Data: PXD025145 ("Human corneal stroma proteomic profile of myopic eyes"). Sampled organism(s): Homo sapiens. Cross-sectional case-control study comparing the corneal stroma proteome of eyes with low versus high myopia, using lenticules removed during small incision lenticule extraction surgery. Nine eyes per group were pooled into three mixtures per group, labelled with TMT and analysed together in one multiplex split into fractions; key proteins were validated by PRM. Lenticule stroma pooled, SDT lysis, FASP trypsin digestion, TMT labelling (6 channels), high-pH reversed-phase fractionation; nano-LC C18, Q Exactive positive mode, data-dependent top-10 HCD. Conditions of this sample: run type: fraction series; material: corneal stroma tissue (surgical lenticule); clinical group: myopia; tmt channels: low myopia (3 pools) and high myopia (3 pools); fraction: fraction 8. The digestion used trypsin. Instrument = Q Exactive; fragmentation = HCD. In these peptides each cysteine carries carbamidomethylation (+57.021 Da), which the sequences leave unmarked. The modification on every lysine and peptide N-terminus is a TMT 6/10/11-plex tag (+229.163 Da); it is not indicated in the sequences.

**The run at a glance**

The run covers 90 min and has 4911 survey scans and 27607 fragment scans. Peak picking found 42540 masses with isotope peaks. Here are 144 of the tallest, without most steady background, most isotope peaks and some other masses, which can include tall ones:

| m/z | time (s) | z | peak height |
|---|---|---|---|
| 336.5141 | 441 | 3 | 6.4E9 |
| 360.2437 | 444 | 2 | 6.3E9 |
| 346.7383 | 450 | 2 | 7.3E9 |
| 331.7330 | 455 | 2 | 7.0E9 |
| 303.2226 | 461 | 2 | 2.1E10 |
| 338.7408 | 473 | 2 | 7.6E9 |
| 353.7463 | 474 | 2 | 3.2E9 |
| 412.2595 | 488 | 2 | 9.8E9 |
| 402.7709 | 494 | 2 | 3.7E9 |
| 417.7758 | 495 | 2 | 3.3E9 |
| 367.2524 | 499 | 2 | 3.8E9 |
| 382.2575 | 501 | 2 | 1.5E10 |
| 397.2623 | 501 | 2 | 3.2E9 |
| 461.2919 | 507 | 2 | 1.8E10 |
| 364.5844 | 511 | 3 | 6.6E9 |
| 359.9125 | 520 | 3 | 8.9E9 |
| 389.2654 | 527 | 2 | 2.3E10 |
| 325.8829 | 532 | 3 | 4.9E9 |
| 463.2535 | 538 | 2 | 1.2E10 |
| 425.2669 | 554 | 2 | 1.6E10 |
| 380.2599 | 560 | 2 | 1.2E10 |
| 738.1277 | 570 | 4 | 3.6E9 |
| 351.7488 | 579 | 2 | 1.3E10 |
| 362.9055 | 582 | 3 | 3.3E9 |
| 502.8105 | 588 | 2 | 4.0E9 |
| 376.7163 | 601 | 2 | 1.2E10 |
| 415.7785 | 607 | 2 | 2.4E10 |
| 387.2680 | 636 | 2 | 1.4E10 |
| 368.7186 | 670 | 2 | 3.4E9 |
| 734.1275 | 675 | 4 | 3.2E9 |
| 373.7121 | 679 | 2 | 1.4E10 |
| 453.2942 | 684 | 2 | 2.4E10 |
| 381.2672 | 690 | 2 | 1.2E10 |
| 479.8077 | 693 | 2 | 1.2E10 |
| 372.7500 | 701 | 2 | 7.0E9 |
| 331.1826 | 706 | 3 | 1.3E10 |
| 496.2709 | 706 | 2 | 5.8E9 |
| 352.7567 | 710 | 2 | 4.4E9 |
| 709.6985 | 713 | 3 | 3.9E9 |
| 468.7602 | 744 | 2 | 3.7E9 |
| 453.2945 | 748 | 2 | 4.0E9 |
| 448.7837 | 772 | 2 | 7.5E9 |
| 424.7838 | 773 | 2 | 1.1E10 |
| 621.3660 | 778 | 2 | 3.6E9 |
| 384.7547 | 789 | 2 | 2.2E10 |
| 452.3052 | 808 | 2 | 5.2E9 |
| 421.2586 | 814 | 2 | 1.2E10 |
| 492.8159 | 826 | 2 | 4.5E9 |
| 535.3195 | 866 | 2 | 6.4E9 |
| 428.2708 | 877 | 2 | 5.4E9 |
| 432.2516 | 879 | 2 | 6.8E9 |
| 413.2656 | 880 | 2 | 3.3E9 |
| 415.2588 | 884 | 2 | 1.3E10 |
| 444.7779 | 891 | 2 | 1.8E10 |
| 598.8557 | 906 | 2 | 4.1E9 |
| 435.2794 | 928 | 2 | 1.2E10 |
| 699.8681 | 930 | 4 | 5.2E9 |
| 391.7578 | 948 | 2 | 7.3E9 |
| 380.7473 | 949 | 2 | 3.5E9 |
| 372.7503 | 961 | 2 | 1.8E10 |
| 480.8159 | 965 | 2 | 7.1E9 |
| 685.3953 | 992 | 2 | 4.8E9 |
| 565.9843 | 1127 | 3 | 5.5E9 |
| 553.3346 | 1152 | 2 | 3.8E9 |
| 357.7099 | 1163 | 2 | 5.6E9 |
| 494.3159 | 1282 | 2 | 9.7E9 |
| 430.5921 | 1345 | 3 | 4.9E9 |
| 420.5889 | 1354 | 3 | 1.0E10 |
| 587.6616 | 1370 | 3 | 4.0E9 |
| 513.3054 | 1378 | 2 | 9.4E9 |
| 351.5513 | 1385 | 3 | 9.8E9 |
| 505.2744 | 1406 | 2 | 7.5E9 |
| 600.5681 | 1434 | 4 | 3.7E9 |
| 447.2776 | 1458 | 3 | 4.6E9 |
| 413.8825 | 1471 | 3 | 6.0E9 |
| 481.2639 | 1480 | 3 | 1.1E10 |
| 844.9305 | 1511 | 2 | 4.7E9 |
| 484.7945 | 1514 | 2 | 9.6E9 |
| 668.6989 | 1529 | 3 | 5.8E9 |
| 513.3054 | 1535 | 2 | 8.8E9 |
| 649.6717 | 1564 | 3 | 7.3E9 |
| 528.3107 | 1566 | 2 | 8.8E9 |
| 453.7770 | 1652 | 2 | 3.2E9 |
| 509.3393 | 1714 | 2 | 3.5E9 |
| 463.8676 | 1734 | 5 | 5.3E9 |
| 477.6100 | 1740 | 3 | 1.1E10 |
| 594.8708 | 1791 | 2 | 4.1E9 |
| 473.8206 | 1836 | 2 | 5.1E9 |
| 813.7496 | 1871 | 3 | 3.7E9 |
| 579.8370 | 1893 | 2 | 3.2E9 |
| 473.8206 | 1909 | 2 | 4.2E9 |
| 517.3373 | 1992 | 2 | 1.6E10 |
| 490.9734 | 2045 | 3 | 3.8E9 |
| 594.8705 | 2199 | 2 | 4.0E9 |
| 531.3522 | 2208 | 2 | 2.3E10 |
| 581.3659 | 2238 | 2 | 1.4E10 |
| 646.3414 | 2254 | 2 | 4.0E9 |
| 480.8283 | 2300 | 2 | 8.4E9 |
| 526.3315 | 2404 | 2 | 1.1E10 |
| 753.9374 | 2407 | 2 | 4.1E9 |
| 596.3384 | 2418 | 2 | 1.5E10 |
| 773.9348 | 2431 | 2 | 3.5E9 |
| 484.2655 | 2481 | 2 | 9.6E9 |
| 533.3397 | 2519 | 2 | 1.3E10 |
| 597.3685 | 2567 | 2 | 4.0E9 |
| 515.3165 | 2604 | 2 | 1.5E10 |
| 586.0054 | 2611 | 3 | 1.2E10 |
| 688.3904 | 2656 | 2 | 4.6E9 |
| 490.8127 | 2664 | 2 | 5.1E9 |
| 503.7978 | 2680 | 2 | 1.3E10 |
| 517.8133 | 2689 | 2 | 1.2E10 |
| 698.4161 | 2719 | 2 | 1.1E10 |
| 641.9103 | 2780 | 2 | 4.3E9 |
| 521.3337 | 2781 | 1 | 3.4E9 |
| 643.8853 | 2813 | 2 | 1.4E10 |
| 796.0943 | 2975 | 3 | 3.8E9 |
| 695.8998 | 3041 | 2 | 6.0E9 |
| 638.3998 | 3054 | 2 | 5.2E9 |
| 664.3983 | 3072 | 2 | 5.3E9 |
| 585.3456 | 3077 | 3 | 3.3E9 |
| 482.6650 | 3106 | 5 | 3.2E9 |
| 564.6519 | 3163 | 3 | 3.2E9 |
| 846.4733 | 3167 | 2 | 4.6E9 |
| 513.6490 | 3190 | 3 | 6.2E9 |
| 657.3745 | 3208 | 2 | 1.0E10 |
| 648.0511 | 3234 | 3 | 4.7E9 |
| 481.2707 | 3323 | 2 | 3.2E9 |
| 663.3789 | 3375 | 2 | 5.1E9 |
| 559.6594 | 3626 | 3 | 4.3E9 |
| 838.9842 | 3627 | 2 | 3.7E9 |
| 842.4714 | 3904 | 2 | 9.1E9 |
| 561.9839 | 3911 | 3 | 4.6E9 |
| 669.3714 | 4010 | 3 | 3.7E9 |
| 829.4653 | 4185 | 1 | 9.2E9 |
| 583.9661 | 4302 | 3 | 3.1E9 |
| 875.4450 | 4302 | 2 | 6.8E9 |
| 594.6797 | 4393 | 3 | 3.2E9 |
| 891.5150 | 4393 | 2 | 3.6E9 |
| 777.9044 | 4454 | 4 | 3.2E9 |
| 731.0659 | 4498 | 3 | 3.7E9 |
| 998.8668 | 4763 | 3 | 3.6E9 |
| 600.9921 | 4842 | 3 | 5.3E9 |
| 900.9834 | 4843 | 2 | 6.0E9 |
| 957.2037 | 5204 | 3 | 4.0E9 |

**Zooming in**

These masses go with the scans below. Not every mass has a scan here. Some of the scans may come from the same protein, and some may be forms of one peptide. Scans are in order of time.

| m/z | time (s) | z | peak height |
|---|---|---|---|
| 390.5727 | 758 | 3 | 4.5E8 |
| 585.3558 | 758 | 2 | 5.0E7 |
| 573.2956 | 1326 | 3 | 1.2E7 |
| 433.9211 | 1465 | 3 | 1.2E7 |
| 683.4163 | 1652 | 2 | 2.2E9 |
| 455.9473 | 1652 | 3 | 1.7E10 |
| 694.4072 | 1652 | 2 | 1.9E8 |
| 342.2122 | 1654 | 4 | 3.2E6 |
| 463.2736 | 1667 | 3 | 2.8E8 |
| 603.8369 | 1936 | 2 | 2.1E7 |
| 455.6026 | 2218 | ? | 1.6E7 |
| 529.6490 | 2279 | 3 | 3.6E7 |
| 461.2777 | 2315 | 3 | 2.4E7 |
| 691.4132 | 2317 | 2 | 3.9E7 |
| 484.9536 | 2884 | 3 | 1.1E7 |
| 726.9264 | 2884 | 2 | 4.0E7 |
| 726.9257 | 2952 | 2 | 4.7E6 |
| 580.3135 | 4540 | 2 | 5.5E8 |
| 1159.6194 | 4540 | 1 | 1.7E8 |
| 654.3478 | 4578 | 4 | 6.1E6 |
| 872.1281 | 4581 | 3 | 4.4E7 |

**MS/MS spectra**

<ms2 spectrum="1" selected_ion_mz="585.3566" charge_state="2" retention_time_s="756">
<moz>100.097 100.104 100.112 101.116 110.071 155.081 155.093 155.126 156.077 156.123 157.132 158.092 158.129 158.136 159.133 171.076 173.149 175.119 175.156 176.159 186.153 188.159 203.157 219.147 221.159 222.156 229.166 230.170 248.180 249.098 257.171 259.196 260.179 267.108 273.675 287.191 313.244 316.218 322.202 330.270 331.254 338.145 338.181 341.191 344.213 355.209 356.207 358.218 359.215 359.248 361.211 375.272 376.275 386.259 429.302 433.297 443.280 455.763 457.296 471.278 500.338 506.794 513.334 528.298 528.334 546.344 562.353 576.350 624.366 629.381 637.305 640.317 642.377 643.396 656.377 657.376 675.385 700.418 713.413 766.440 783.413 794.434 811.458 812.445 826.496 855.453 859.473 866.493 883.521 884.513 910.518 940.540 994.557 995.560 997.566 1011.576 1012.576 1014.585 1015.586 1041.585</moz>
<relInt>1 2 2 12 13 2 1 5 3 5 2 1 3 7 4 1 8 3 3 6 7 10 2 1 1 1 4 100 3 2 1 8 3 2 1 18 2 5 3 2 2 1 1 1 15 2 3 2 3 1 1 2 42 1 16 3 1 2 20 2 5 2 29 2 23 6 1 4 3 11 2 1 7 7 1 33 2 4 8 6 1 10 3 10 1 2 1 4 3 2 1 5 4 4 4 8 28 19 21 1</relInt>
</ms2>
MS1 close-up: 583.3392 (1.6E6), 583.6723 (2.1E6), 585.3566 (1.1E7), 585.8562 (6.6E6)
Peptide matches:
#1 GGLAEHK, 99%
Fragment annotation:
imm. H: 110.07
cleaved tag: 230.17
a1: 259.20
b1: 287.19
a2: 316.22
int AEH: 338.15
b2: 344.21
y1-NH3: 359.25
y1: 376.28
a3: 429.30
b3: 457.30
a4: 500.34
y2: 513.33
b4: 528.33
precursor-H2O²⁺: 576.35
y3-H2O: 624.37
a5: 629.38
y3: 642.38
b5: 657.38
y4: 713.41
a6: 766.44
b6: 794.43
y5: 826.50
y6-NH3: 866.49
y6: 883.52

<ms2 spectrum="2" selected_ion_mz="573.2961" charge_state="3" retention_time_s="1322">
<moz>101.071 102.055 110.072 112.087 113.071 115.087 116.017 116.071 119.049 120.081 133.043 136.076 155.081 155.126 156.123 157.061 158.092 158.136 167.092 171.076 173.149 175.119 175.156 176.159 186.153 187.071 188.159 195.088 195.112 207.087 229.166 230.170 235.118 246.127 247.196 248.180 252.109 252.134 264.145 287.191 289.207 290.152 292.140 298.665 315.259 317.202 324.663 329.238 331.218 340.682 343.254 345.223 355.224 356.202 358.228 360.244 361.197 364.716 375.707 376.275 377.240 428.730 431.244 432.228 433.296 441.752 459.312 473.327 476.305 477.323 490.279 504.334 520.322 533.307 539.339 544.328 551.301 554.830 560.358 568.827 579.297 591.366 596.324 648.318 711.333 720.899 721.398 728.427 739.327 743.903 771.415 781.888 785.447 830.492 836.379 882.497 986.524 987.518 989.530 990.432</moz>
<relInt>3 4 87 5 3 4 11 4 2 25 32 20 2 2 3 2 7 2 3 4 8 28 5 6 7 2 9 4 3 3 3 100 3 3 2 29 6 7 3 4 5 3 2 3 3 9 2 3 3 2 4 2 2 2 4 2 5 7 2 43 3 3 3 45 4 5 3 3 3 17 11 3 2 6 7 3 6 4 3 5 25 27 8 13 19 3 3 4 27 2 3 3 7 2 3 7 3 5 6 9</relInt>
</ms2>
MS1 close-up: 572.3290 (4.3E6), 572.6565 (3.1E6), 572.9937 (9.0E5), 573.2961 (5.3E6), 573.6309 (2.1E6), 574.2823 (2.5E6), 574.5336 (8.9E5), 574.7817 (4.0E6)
Peptide matches:
#1 SDFCPPGHNTK, 99%
Fragment annotation:
imm. H: 110.07
imm. F: 120.08
imm. C(cam): 133.04
int PG: 155.08
int GH-CO: 167.09
int GH: 195.09
int PP: 195.11
cleaved tag: 230.17
int HN: 252.11
int PPG: 252.13
a1: 289.21
int PGH: 292.14
b1: 317.20
y4-NH3²⁺: 356.20
y4²⁺: 364.72
y1: 376.28
b2: 432.23
y6²⁺: 441.75
y2-H2O: 459.31
y2: 477.32
y7²⁺: 490.28
a3: 551.30
b3: 579.30
y3: 591.37
a4: 711.33
y4: 728.43
b4: 739.33
y5: 785.45
b5: 836.38
y6: 882.50

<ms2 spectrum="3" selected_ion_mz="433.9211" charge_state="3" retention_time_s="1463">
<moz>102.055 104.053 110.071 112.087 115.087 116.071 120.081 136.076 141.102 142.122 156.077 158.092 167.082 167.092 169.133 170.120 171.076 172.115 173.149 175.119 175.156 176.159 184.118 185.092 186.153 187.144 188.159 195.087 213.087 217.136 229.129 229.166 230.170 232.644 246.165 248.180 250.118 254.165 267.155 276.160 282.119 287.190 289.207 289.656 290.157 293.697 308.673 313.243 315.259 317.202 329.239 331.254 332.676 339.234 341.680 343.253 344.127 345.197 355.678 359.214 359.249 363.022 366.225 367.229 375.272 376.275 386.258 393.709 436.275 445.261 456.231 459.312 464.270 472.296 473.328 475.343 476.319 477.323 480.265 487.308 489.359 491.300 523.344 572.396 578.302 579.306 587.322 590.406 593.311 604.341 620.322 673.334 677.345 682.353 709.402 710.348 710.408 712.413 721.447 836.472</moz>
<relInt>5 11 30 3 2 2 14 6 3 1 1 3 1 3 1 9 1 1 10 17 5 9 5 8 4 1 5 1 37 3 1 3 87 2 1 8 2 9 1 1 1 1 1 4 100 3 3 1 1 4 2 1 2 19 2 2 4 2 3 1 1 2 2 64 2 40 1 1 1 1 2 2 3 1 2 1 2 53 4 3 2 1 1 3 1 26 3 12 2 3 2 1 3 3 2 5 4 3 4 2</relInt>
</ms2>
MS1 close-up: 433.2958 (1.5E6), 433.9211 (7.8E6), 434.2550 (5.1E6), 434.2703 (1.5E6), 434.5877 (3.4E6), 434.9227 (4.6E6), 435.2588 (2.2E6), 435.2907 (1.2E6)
Peptide matches:
#1 HPDMLTK, 98%
Fragment annotation:
imm. M: 104.05
imm. H: 110.07
b1²⁺: 184.12
int PD-CO: 185.09
int PD: 213.09
cleaved tag: 230.17
b2²⁺: 232.64
y3-NH3²⁺: 287.19
b3²⁺: 290.16
a1: 339.23
int PDM: 344.13
b4²⁺: 355.68
y1-NH3: 359.25
b1: 367.23
y1: 376.28
y2-H2O: 459.31
y2: 477.32
y3-H2O: 572.40
b3: 579.31
y3: 590.41
a4: 682.35
b4: 710.35
y4: 721.45
y5: 836.47

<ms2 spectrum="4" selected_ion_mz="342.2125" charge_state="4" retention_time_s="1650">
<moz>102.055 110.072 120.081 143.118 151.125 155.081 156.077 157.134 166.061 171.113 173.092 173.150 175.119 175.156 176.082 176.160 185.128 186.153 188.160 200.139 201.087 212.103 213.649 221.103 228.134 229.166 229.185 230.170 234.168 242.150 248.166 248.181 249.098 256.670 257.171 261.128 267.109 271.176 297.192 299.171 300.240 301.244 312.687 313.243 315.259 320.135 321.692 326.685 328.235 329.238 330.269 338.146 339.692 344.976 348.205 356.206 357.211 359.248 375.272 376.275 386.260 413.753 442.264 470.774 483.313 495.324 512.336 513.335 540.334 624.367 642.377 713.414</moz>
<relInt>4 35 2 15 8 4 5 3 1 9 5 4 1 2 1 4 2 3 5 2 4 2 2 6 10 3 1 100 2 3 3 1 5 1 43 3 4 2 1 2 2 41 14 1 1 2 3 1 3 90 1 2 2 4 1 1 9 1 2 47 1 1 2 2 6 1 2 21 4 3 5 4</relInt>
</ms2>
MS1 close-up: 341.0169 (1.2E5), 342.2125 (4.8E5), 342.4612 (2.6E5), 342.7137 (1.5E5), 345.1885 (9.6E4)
Compared with scan 1, the neutral mass is about 196.12 Da heavier. The peaks in common include that scan's y1, y2, y3 and y4. Shifted by that mass: that scan's b1 to 483.31 (b3 here), b2 to 540.33 (b4 here).
Peptide matches:
#1 VPGGLAEHK, 99%
Fragment annotation:
imm. E: 102.06
imm. H: 110.07
int GL-CO: 143.12
int PG: 155.08
int LA-CO: 157.13
int GL: 171.11
int AE-CO: 173.09
int LA: 185.13
int AE: 201.09
int PGG: 212.10
int GGL: 228.13
cleaved tag: 230.17
int GLA: 242.15
int EH-H2O: 249.10
y2²⁺: 257.17
int EH: 267.11
int GGLA: 299.17
a1: 301.24
y3-H2O²⁺: 312.69
int AEH-H2O: 320.14
y3²⁺: 321.69
b1: 329.24
int AEH: 338.15
y4-H2O²⁺: 348.21
y4²⁺: 357.21
y1-NH3: 359.25
y1: 376.28
y5²⁺: 413.75
y6²⁺: 442.26
y7²⁺: 470.77
b3: 483.31
y2-H2O: 495.32
a4: 512.34
y2: 513.34
b4: 540.33
y3-H2O: 624.37
y3: 642.38
y4: 713.41

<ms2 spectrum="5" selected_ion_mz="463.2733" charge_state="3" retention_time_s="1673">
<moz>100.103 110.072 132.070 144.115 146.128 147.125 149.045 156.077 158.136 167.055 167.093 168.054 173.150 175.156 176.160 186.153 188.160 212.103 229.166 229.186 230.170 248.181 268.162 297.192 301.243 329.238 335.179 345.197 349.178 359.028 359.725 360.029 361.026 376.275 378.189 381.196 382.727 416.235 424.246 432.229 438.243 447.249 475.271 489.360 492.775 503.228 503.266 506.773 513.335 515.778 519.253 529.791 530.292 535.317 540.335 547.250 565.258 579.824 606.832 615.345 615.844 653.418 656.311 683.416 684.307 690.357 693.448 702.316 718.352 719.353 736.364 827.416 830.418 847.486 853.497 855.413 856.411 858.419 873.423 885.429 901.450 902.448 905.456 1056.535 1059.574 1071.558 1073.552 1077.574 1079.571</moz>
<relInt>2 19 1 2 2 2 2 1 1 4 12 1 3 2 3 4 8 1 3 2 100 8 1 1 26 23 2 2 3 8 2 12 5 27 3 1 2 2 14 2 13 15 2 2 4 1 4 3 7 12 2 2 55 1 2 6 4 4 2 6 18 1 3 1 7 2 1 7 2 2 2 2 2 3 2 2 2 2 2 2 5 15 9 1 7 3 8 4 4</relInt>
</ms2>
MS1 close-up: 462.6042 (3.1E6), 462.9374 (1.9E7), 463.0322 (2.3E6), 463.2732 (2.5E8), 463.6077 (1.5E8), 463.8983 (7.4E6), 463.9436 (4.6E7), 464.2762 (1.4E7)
Peptide matches: no reliable match

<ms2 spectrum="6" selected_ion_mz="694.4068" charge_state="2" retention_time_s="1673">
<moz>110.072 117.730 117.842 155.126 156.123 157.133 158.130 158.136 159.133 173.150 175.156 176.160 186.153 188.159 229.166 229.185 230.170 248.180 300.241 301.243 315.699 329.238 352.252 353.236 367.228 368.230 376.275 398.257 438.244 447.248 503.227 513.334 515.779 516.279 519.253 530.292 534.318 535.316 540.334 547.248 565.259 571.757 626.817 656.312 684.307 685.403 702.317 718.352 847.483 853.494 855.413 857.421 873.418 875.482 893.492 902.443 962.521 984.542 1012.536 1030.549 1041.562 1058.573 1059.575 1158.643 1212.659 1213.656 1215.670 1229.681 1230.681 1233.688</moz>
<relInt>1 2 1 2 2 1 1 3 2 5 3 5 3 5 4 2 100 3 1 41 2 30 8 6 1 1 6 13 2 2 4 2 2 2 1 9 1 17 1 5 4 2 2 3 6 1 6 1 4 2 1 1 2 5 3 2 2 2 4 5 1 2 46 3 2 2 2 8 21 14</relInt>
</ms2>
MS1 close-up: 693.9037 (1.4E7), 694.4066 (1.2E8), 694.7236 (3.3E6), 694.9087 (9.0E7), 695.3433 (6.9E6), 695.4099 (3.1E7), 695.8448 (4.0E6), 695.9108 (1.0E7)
Against scan 4, this peptide measures about 21.98 Da heavier. Recurring here: scan 4's b1, b4, y1 and y2.
Peptide matches:
#1 VPGGLAEHK and a sodium ion in place of a proton (+21.982 Da), position not fixed by the fragments, 90%
Fragment annotation:
imm. H: 110.07
cleaved tag: 230.17
a1: 301.24
b1: 329.24
y1: 376.28
y2: 513.33
y8²⁺: 530.29
b4: 540.33
int PGGLAE[Cation:Na]: 547.25
precursor-H2O²⁺: 685.40
a7: 847.48
b7: 875.48
y7: 962.52
a8: 984.54
b8: 1012.54
y8-H2O: 1041.56
y8: 1059.58

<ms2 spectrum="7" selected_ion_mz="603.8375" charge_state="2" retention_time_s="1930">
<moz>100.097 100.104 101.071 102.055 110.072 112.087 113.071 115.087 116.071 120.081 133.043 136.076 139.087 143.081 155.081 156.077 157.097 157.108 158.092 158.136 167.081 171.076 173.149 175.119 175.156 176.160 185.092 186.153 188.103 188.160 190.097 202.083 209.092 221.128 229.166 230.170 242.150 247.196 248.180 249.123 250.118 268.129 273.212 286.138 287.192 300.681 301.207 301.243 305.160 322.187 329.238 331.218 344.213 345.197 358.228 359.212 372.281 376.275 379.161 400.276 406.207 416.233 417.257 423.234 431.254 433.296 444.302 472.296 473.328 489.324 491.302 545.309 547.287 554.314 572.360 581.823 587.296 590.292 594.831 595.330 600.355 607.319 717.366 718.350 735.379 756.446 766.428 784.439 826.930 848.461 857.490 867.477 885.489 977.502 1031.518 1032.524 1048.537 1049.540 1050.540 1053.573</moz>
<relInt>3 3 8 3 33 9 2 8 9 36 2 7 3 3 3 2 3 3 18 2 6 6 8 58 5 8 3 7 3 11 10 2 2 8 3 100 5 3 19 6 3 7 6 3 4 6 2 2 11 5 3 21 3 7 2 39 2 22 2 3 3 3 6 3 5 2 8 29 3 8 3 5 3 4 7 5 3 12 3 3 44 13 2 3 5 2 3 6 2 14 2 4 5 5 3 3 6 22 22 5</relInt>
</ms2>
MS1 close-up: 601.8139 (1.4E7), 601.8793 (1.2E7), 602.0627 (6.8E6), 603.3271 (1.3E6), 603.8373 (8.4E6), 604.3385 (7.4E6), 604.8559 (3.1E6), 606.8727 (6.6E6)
Peptide matches:
#1 EIQPSTFR, 99%
Fragment annotation:
imm. Q: 101.07
imm. E: 102.06
imm. R-NH3: 112.09
imm. F: 120.08
int PS-CO: 157.10
y1-H2O: 157.11
y1-NH3: 158.09
int PS-H2O: 167.08
y1: 175.12
int PS: 185.09
int TF-CO: 221.13
cleaved tag: 230.17
int IQ: 242.15
int TF: 249.12
int PST-H2O: 268.13
int PST: 286.14
y2-NH3: 305.16
y2: 322.19
a1: 331.22
b1: 359.21
y3-NH3: 406.21
y3: 423.23
a2: 444.30
b2: 472.30
a3: 572.36
y5-NH3: 590.29
precursor-H2O²⁺: 594.83
precursor-H2O²⁺+i: 595.33
b3: 600.36
y5: 607.32
y6-H2O: 717.37
y6-NH3: 718.35
y6: 735.38
a5: 756.45
b5-H2O: 766.43
b5: 784.44
y7: 848.46
a6: 857.49
b6-H2O: 867.48
b6: 885.49

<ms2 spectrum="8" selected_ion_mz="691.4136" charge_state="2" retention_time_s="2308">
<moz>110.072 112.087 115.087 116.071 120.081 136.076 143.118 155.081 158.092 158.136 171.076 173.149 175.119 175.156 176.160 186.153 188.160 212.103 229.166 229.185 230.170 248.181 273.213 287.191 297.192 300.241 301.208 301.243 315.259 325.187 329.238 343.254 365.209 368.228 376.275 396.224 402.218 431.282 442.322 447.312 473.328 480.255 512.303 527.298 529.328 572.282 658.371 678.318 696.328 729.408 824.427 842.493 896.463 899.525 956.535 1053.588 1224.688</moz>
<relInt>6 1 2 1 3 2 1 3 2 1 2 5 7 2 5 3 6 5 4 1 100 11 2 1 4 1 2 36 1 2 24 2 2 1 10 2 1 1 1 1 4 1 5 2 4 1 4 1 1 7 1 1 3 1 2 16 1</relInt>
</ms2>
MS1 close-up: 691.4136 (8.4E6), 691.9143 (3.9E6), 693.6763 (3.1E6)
Compared with scan 4, this peptide measures about 15.99 Da heavier. The peaks in common include that scan's b1 and y1. Shifted by that mass, divided by the ion's charge: that scan's y2 to 529.33, y3 to 658.37, y4 to 729.41, y4²⁺ to 365.21.
Peptide matches:
#1 VPGGLAEH[Oxidation]K, 90%
Fragment annotation:
imm. H: 110.07
int PGG: 212.10
cleaved tag: 230.17
a1: 301.24
int PGGL: 325.19
b1: 329.24
y4²⁺: 365.21
y1: 376.28
int PGGLA: 396.22
y2-NH3: 512.30
y8²⁺: 527.30
y2: 529.33
y3: 658.37
y4: 729.41
y5: 842.49
y7: 956.54
y8: 1053.59

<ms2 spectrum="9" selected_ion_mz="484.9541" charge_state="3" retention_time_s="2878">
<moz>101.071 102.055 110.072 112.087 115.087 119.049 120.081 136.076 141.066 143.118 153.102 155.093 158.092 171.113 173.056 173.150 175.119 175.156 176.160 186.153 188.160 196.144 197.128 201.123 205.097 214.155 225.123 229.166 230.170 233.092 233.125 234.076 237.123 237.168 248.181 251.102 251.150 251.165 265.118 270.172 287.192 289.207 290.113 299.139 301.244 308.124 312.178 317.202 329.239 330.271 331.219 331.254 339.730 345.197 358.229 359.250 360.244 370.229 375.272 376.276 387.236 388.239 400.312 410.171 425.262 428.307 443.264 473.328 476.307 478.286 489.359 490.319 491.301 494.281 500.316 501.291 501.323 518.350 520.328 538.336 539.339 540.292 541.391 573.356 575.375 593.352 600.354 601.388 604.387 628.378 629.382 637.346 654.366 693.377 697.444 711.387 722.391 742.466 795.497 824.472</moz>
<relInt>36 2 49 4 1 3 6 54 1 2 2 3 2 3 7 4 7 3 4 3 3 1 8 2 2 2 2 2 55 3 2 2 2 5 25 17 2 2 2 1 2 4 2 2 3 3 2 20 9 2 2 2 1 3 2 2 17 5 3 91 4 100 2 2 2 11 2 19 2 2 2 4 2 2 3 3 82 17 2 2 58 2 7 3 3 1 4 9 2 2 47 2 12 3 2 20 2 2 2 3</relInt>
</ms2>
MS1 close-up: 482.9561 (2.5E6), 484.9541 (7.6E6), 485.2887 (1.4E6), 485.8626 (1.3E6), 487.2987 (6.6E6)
Peptide matches:
#1 SAIQLGN[Deamidated]YK, 99%
Fragment annotation:
imm. Q: 101.07
imm. Y: 136.08
int LG-CO: 143.12
int LG: 171.11
int GN[Deamidated]: 173.06
cleaved tag: 230.17
y2²⁺: 270.17
a1: 289.21
b1: 317.20
y1-NH3: 359.25
a2: 360.24
b2-H2O: 370.23
y1: 376.28
b2: 388.24
a3: 473.33
b3: 501.32
y2: 539.34
a4: 601.39
b4: 629.38
y3: 654.37
y4-H2O: 693.38
y4: 711.39
b5: 742.47
y5: 824.47

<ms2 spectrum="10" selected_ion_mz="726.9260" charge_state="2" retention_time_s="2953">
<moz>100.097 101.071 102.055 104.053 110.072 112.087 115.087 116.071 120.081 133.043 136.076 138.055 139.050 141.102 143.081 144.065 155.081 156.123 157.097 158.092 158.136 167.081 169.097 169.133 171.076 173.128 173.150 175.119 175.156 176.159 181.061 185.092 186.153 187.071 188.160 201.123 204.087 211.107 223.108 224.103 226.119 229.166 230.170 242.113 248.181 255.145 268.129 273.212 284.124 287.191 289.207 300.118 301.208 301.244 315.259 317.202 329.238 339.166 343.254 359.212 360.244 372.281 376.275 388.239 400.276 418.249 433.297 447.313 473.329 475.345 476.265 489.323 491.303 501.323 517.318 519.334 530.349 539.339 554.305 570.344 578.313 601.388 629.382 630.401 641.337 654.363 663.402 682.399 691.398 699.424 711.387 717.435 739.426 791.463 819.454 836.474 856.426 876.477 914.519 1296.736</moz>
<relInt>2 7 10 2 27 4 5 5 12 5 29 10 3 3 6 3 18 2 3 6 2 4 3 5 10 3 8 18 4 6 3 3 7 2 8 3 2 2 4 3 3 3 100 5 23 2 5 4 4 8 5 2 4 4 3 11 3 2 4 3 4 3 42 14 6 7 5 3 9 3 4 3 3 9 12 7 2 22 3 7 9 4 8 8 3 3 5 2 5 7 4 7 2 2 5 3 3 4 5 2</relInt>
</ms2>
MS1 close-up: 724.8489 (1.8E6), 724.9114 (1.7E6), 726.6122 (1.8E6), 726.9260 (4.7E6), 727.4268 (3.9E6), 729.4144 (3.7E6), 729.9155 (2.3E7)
The same neutral mass as scan 9, at another charge. Recurring here: that scan's b1, b2, b3, b4, y1, y2, y3 and y4.
Peptide matches:
#1 SAIQLGN[Deamidated]YK, 99%
Fragment annotation:
imm. Q: 101.07
imm. Y: 136.08
cleaved tag: 230.17
a1: 289.21
b1: 317.20
a2: 360.24
y1: 376.28
b2: 388.24
a3: 473.33
b3: 501.32
y2: 539.34
a4: 601.39
b4: 629.38
y3: 654.36
y4: 711.39
b7: 914.52

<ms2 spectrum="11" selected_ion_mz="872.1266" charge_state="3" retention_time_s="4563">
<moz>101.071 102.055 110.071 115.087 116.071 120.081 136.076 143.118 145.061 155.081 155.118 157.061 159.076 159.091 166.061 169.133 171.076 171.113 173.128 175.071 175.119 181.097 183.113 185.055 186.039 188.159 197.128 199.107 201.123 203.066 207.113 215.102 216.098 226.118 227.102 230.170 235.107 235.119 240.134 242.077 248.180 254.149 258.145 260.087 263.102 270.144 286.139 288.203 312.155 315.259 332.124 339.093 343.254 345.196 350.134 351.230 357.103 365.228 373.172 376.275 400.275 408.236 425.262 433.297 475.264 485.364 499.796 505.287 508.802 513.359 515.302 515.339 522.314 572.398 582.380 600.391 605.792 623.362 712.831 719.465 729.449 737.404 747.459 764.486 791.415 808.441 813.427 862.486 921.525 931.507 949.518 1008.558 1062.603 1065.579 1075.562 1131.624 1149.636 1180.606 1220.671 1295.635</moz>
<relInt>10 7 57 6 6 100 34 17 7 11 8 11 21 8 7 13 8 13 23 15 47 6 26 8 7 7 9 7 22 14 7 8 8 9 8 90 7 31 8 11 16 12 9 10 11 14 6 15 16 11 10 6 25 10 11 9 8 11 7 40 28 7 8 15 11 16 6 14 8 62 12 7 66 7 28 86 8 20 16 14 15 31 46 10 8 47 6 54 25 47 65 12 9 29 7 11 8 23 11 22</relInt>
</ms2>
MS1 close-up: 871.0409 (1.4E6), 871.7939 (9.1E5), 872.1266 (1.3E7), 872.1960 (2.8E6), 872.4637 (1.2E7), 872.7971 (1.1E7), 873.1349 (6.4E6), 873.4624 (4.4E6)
Peptide matches:
#1 LGLSFN[Deamidated]SISAVDN[Deamidated]GSLANTPHLR, 99%
Fragment annotation:
imm. H: 110.07
imm. F: 120.08
int GL-CO: 143.12
int GS: 145.06
int SA: 159.08
int GL: 171.11
int LS-CO: 173.13
int N[Deamidated]S-CO: 175.07
y1: 175.12
int TP-H2O: 181.10
int LS-H2O: 183.11
int N[Deamidated]S-H2O: 185.06
int TP: 199.11
int LS: 201.12
int N[Deamidated]S: 203.07
int SF-CO: 207.11
int VD: 215.10
int NT: 216.10
cleaved tag: 230.17
int SF: 235.11
int PH: 235.12
int GLS-H2O: 240.13
int N[Deamidated]GS-H2O: 242.08
int GLS: 258.15
int N[Deamidated]GS: 260.09
int FN[Deamidated]: 263.10
int AVD: 286.14
y2: 288.20
a1: 315.26
int SFN[Deamidated]-H2O: 332.12
b1: 343.25
int SFN[Deamidated]: 350.13
int SAVD: 373.17
b2: 400.28
y3-NH3: 408.24
y3: 425.26
a3: 485.36
y4-NH3: 505.29
b3: 513.36
y4: 522.31
a4: 572.40
b4-H2O: 582.38
b4: 600.39
y5: 623.36
a5: 719.47
b5-H2O: 729.45
y6: 737.40
b5: 747.46
y7-NH3: 791.42
y7: 808.44
b6: 862.49
y8: 921.53
b7-H2O: 931.51
b7: 949.52
y9: 1008.56
b8: 1062.60
y10: 1065.58
b9-H2O: 1131.62
b9: 1149.64
y11: 1180.61
b10: 1220.67
y12: 1295.64

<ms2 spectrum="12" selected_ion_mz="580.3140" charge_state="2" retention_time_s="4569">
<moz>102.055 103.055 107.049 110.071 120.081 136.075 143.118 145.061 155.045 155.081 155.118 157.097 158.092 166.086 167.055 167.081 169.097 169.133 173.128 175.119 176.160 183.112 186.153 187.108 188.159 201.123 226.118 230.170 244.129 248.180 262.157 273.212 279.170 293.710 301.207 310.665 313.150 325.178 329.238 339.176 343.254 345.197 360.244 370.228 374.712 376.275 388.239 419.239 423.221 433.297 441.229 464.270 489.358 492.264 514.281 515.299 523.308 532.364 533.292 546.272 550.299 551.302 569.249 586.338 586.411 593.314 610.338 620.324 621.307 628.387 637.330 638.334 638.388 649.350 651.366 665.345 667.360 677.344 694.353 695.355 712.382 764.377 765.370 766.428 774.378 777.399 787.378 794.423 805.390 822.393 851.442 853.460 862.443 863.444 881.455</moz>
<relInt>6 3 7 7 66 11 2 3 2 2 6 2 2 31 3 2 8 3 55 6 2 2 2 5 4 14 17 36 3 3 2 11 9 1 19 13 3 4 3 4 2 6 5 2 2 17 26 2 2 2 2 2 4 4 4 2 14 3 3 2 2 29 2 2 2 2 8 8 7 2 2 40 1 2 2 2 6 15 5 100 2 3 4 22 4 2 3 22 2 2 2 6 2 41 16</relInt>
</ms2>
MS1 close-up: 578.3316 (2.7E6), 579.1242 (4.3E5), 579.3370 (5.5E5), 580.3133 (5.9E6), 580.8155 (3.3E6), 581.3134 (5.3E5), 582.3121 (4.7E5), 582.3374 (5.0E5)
Peptide matches:
#1 ASYSGVSLF, 99%
Fragment annotation:
imm. F: 120.08
imm. Y: 136.08
int SG: 145.06
int GV: 157.10
y1: 166.09
int VS-H2O: 169.10
int SL-CO: 173.13
int SL-H2O: 183.11
int VS: 187.11
int SL: 201.12
int SGV-H2O: 226.12
cleaved tag: 230.17
int SGV: 244.13
a1: 273.21
y2: 279.17
b1: 301.21
a2: 360.24
b2-H2O: 370.23
b2: 388.24
a3: 523.31
b3-H2O: 533.29
b3: 551.30
a4: 610.34
b4-H2O: 620.32
b4: 638.33
a5: 667.36
b5-H2O: 677.34
b5: 695.36
a6: 766.43
b6: 794.42
a7: 853.46
b7-H2O: 863.44
b7: 881.46

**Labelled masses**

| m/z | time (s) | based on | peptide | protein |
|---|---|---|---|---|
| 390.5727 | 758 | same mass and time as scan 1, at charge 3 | GGLAEHK | DCN |
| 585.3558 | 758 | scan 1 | GGLAEHK | DCN |
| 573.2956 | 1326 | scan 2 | SDFCPPGHNTK | DCN |
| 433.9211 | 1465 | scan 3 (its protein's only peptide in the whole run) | HPDMLTK | CPB2 (rests on one peptide) |
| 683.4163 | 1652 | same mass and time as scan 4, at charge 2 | VPGGLAEHK | DCN |
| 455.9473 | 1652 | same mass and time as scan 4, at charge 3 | VPGGLAEHK | DCN |
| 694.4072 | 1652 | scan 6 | VPGGLAEHK, carrying a sodium ion in place of a proton (+21.982 Da) at an undetermined site | DCN |
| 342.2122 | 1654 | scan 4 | VPGGLAEHK | DCN |
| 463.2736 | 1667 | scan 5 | not assigned | - |
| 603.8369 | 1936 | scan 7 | EIQPSTFR | DCN |
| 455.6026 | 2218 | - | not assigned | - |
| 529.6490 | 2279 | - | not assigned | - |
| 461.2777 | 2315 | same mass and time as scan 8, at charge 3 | VPGGLAEH[Oxidation]K | DCN |
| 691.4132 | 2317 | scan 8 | VPGGLAEH[Oxidation]K | DCN |
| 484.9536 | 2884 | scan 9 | SAIQLGN[Deamidated]YK | DCN |
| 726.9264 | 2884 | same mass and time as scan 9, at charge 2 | SAIQLGN[Deamidated]YK | DCN |
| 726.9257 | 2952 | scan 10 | SAIQLGN[Deamidated]YK | DCN |
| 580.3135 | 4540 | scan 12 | ASYSGVSLF | DCN |
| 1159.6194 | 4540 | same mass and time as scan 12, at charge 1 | ASYSGVSLF | DCN |
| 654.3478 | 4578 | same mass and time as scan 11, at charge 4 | LGLSFN[Deamidated]SISAVDN[Deamidated]GSLANTPHLR | DCN |
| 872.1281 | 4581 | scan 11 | LGLSFN[Deamidated]SISAVDN[Deamidated]GSLANTPHLR | DCN |

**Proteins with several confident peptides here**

- Scans 1, 2, 4, 6, 7, 8, 9, 10, 11 and 12: 7 peptides of Decorin (DCN, P07585). These scans cover residues 250-272, 284-292, 310-320, 322-330, 338-345 and 351-359 of its 359 residues.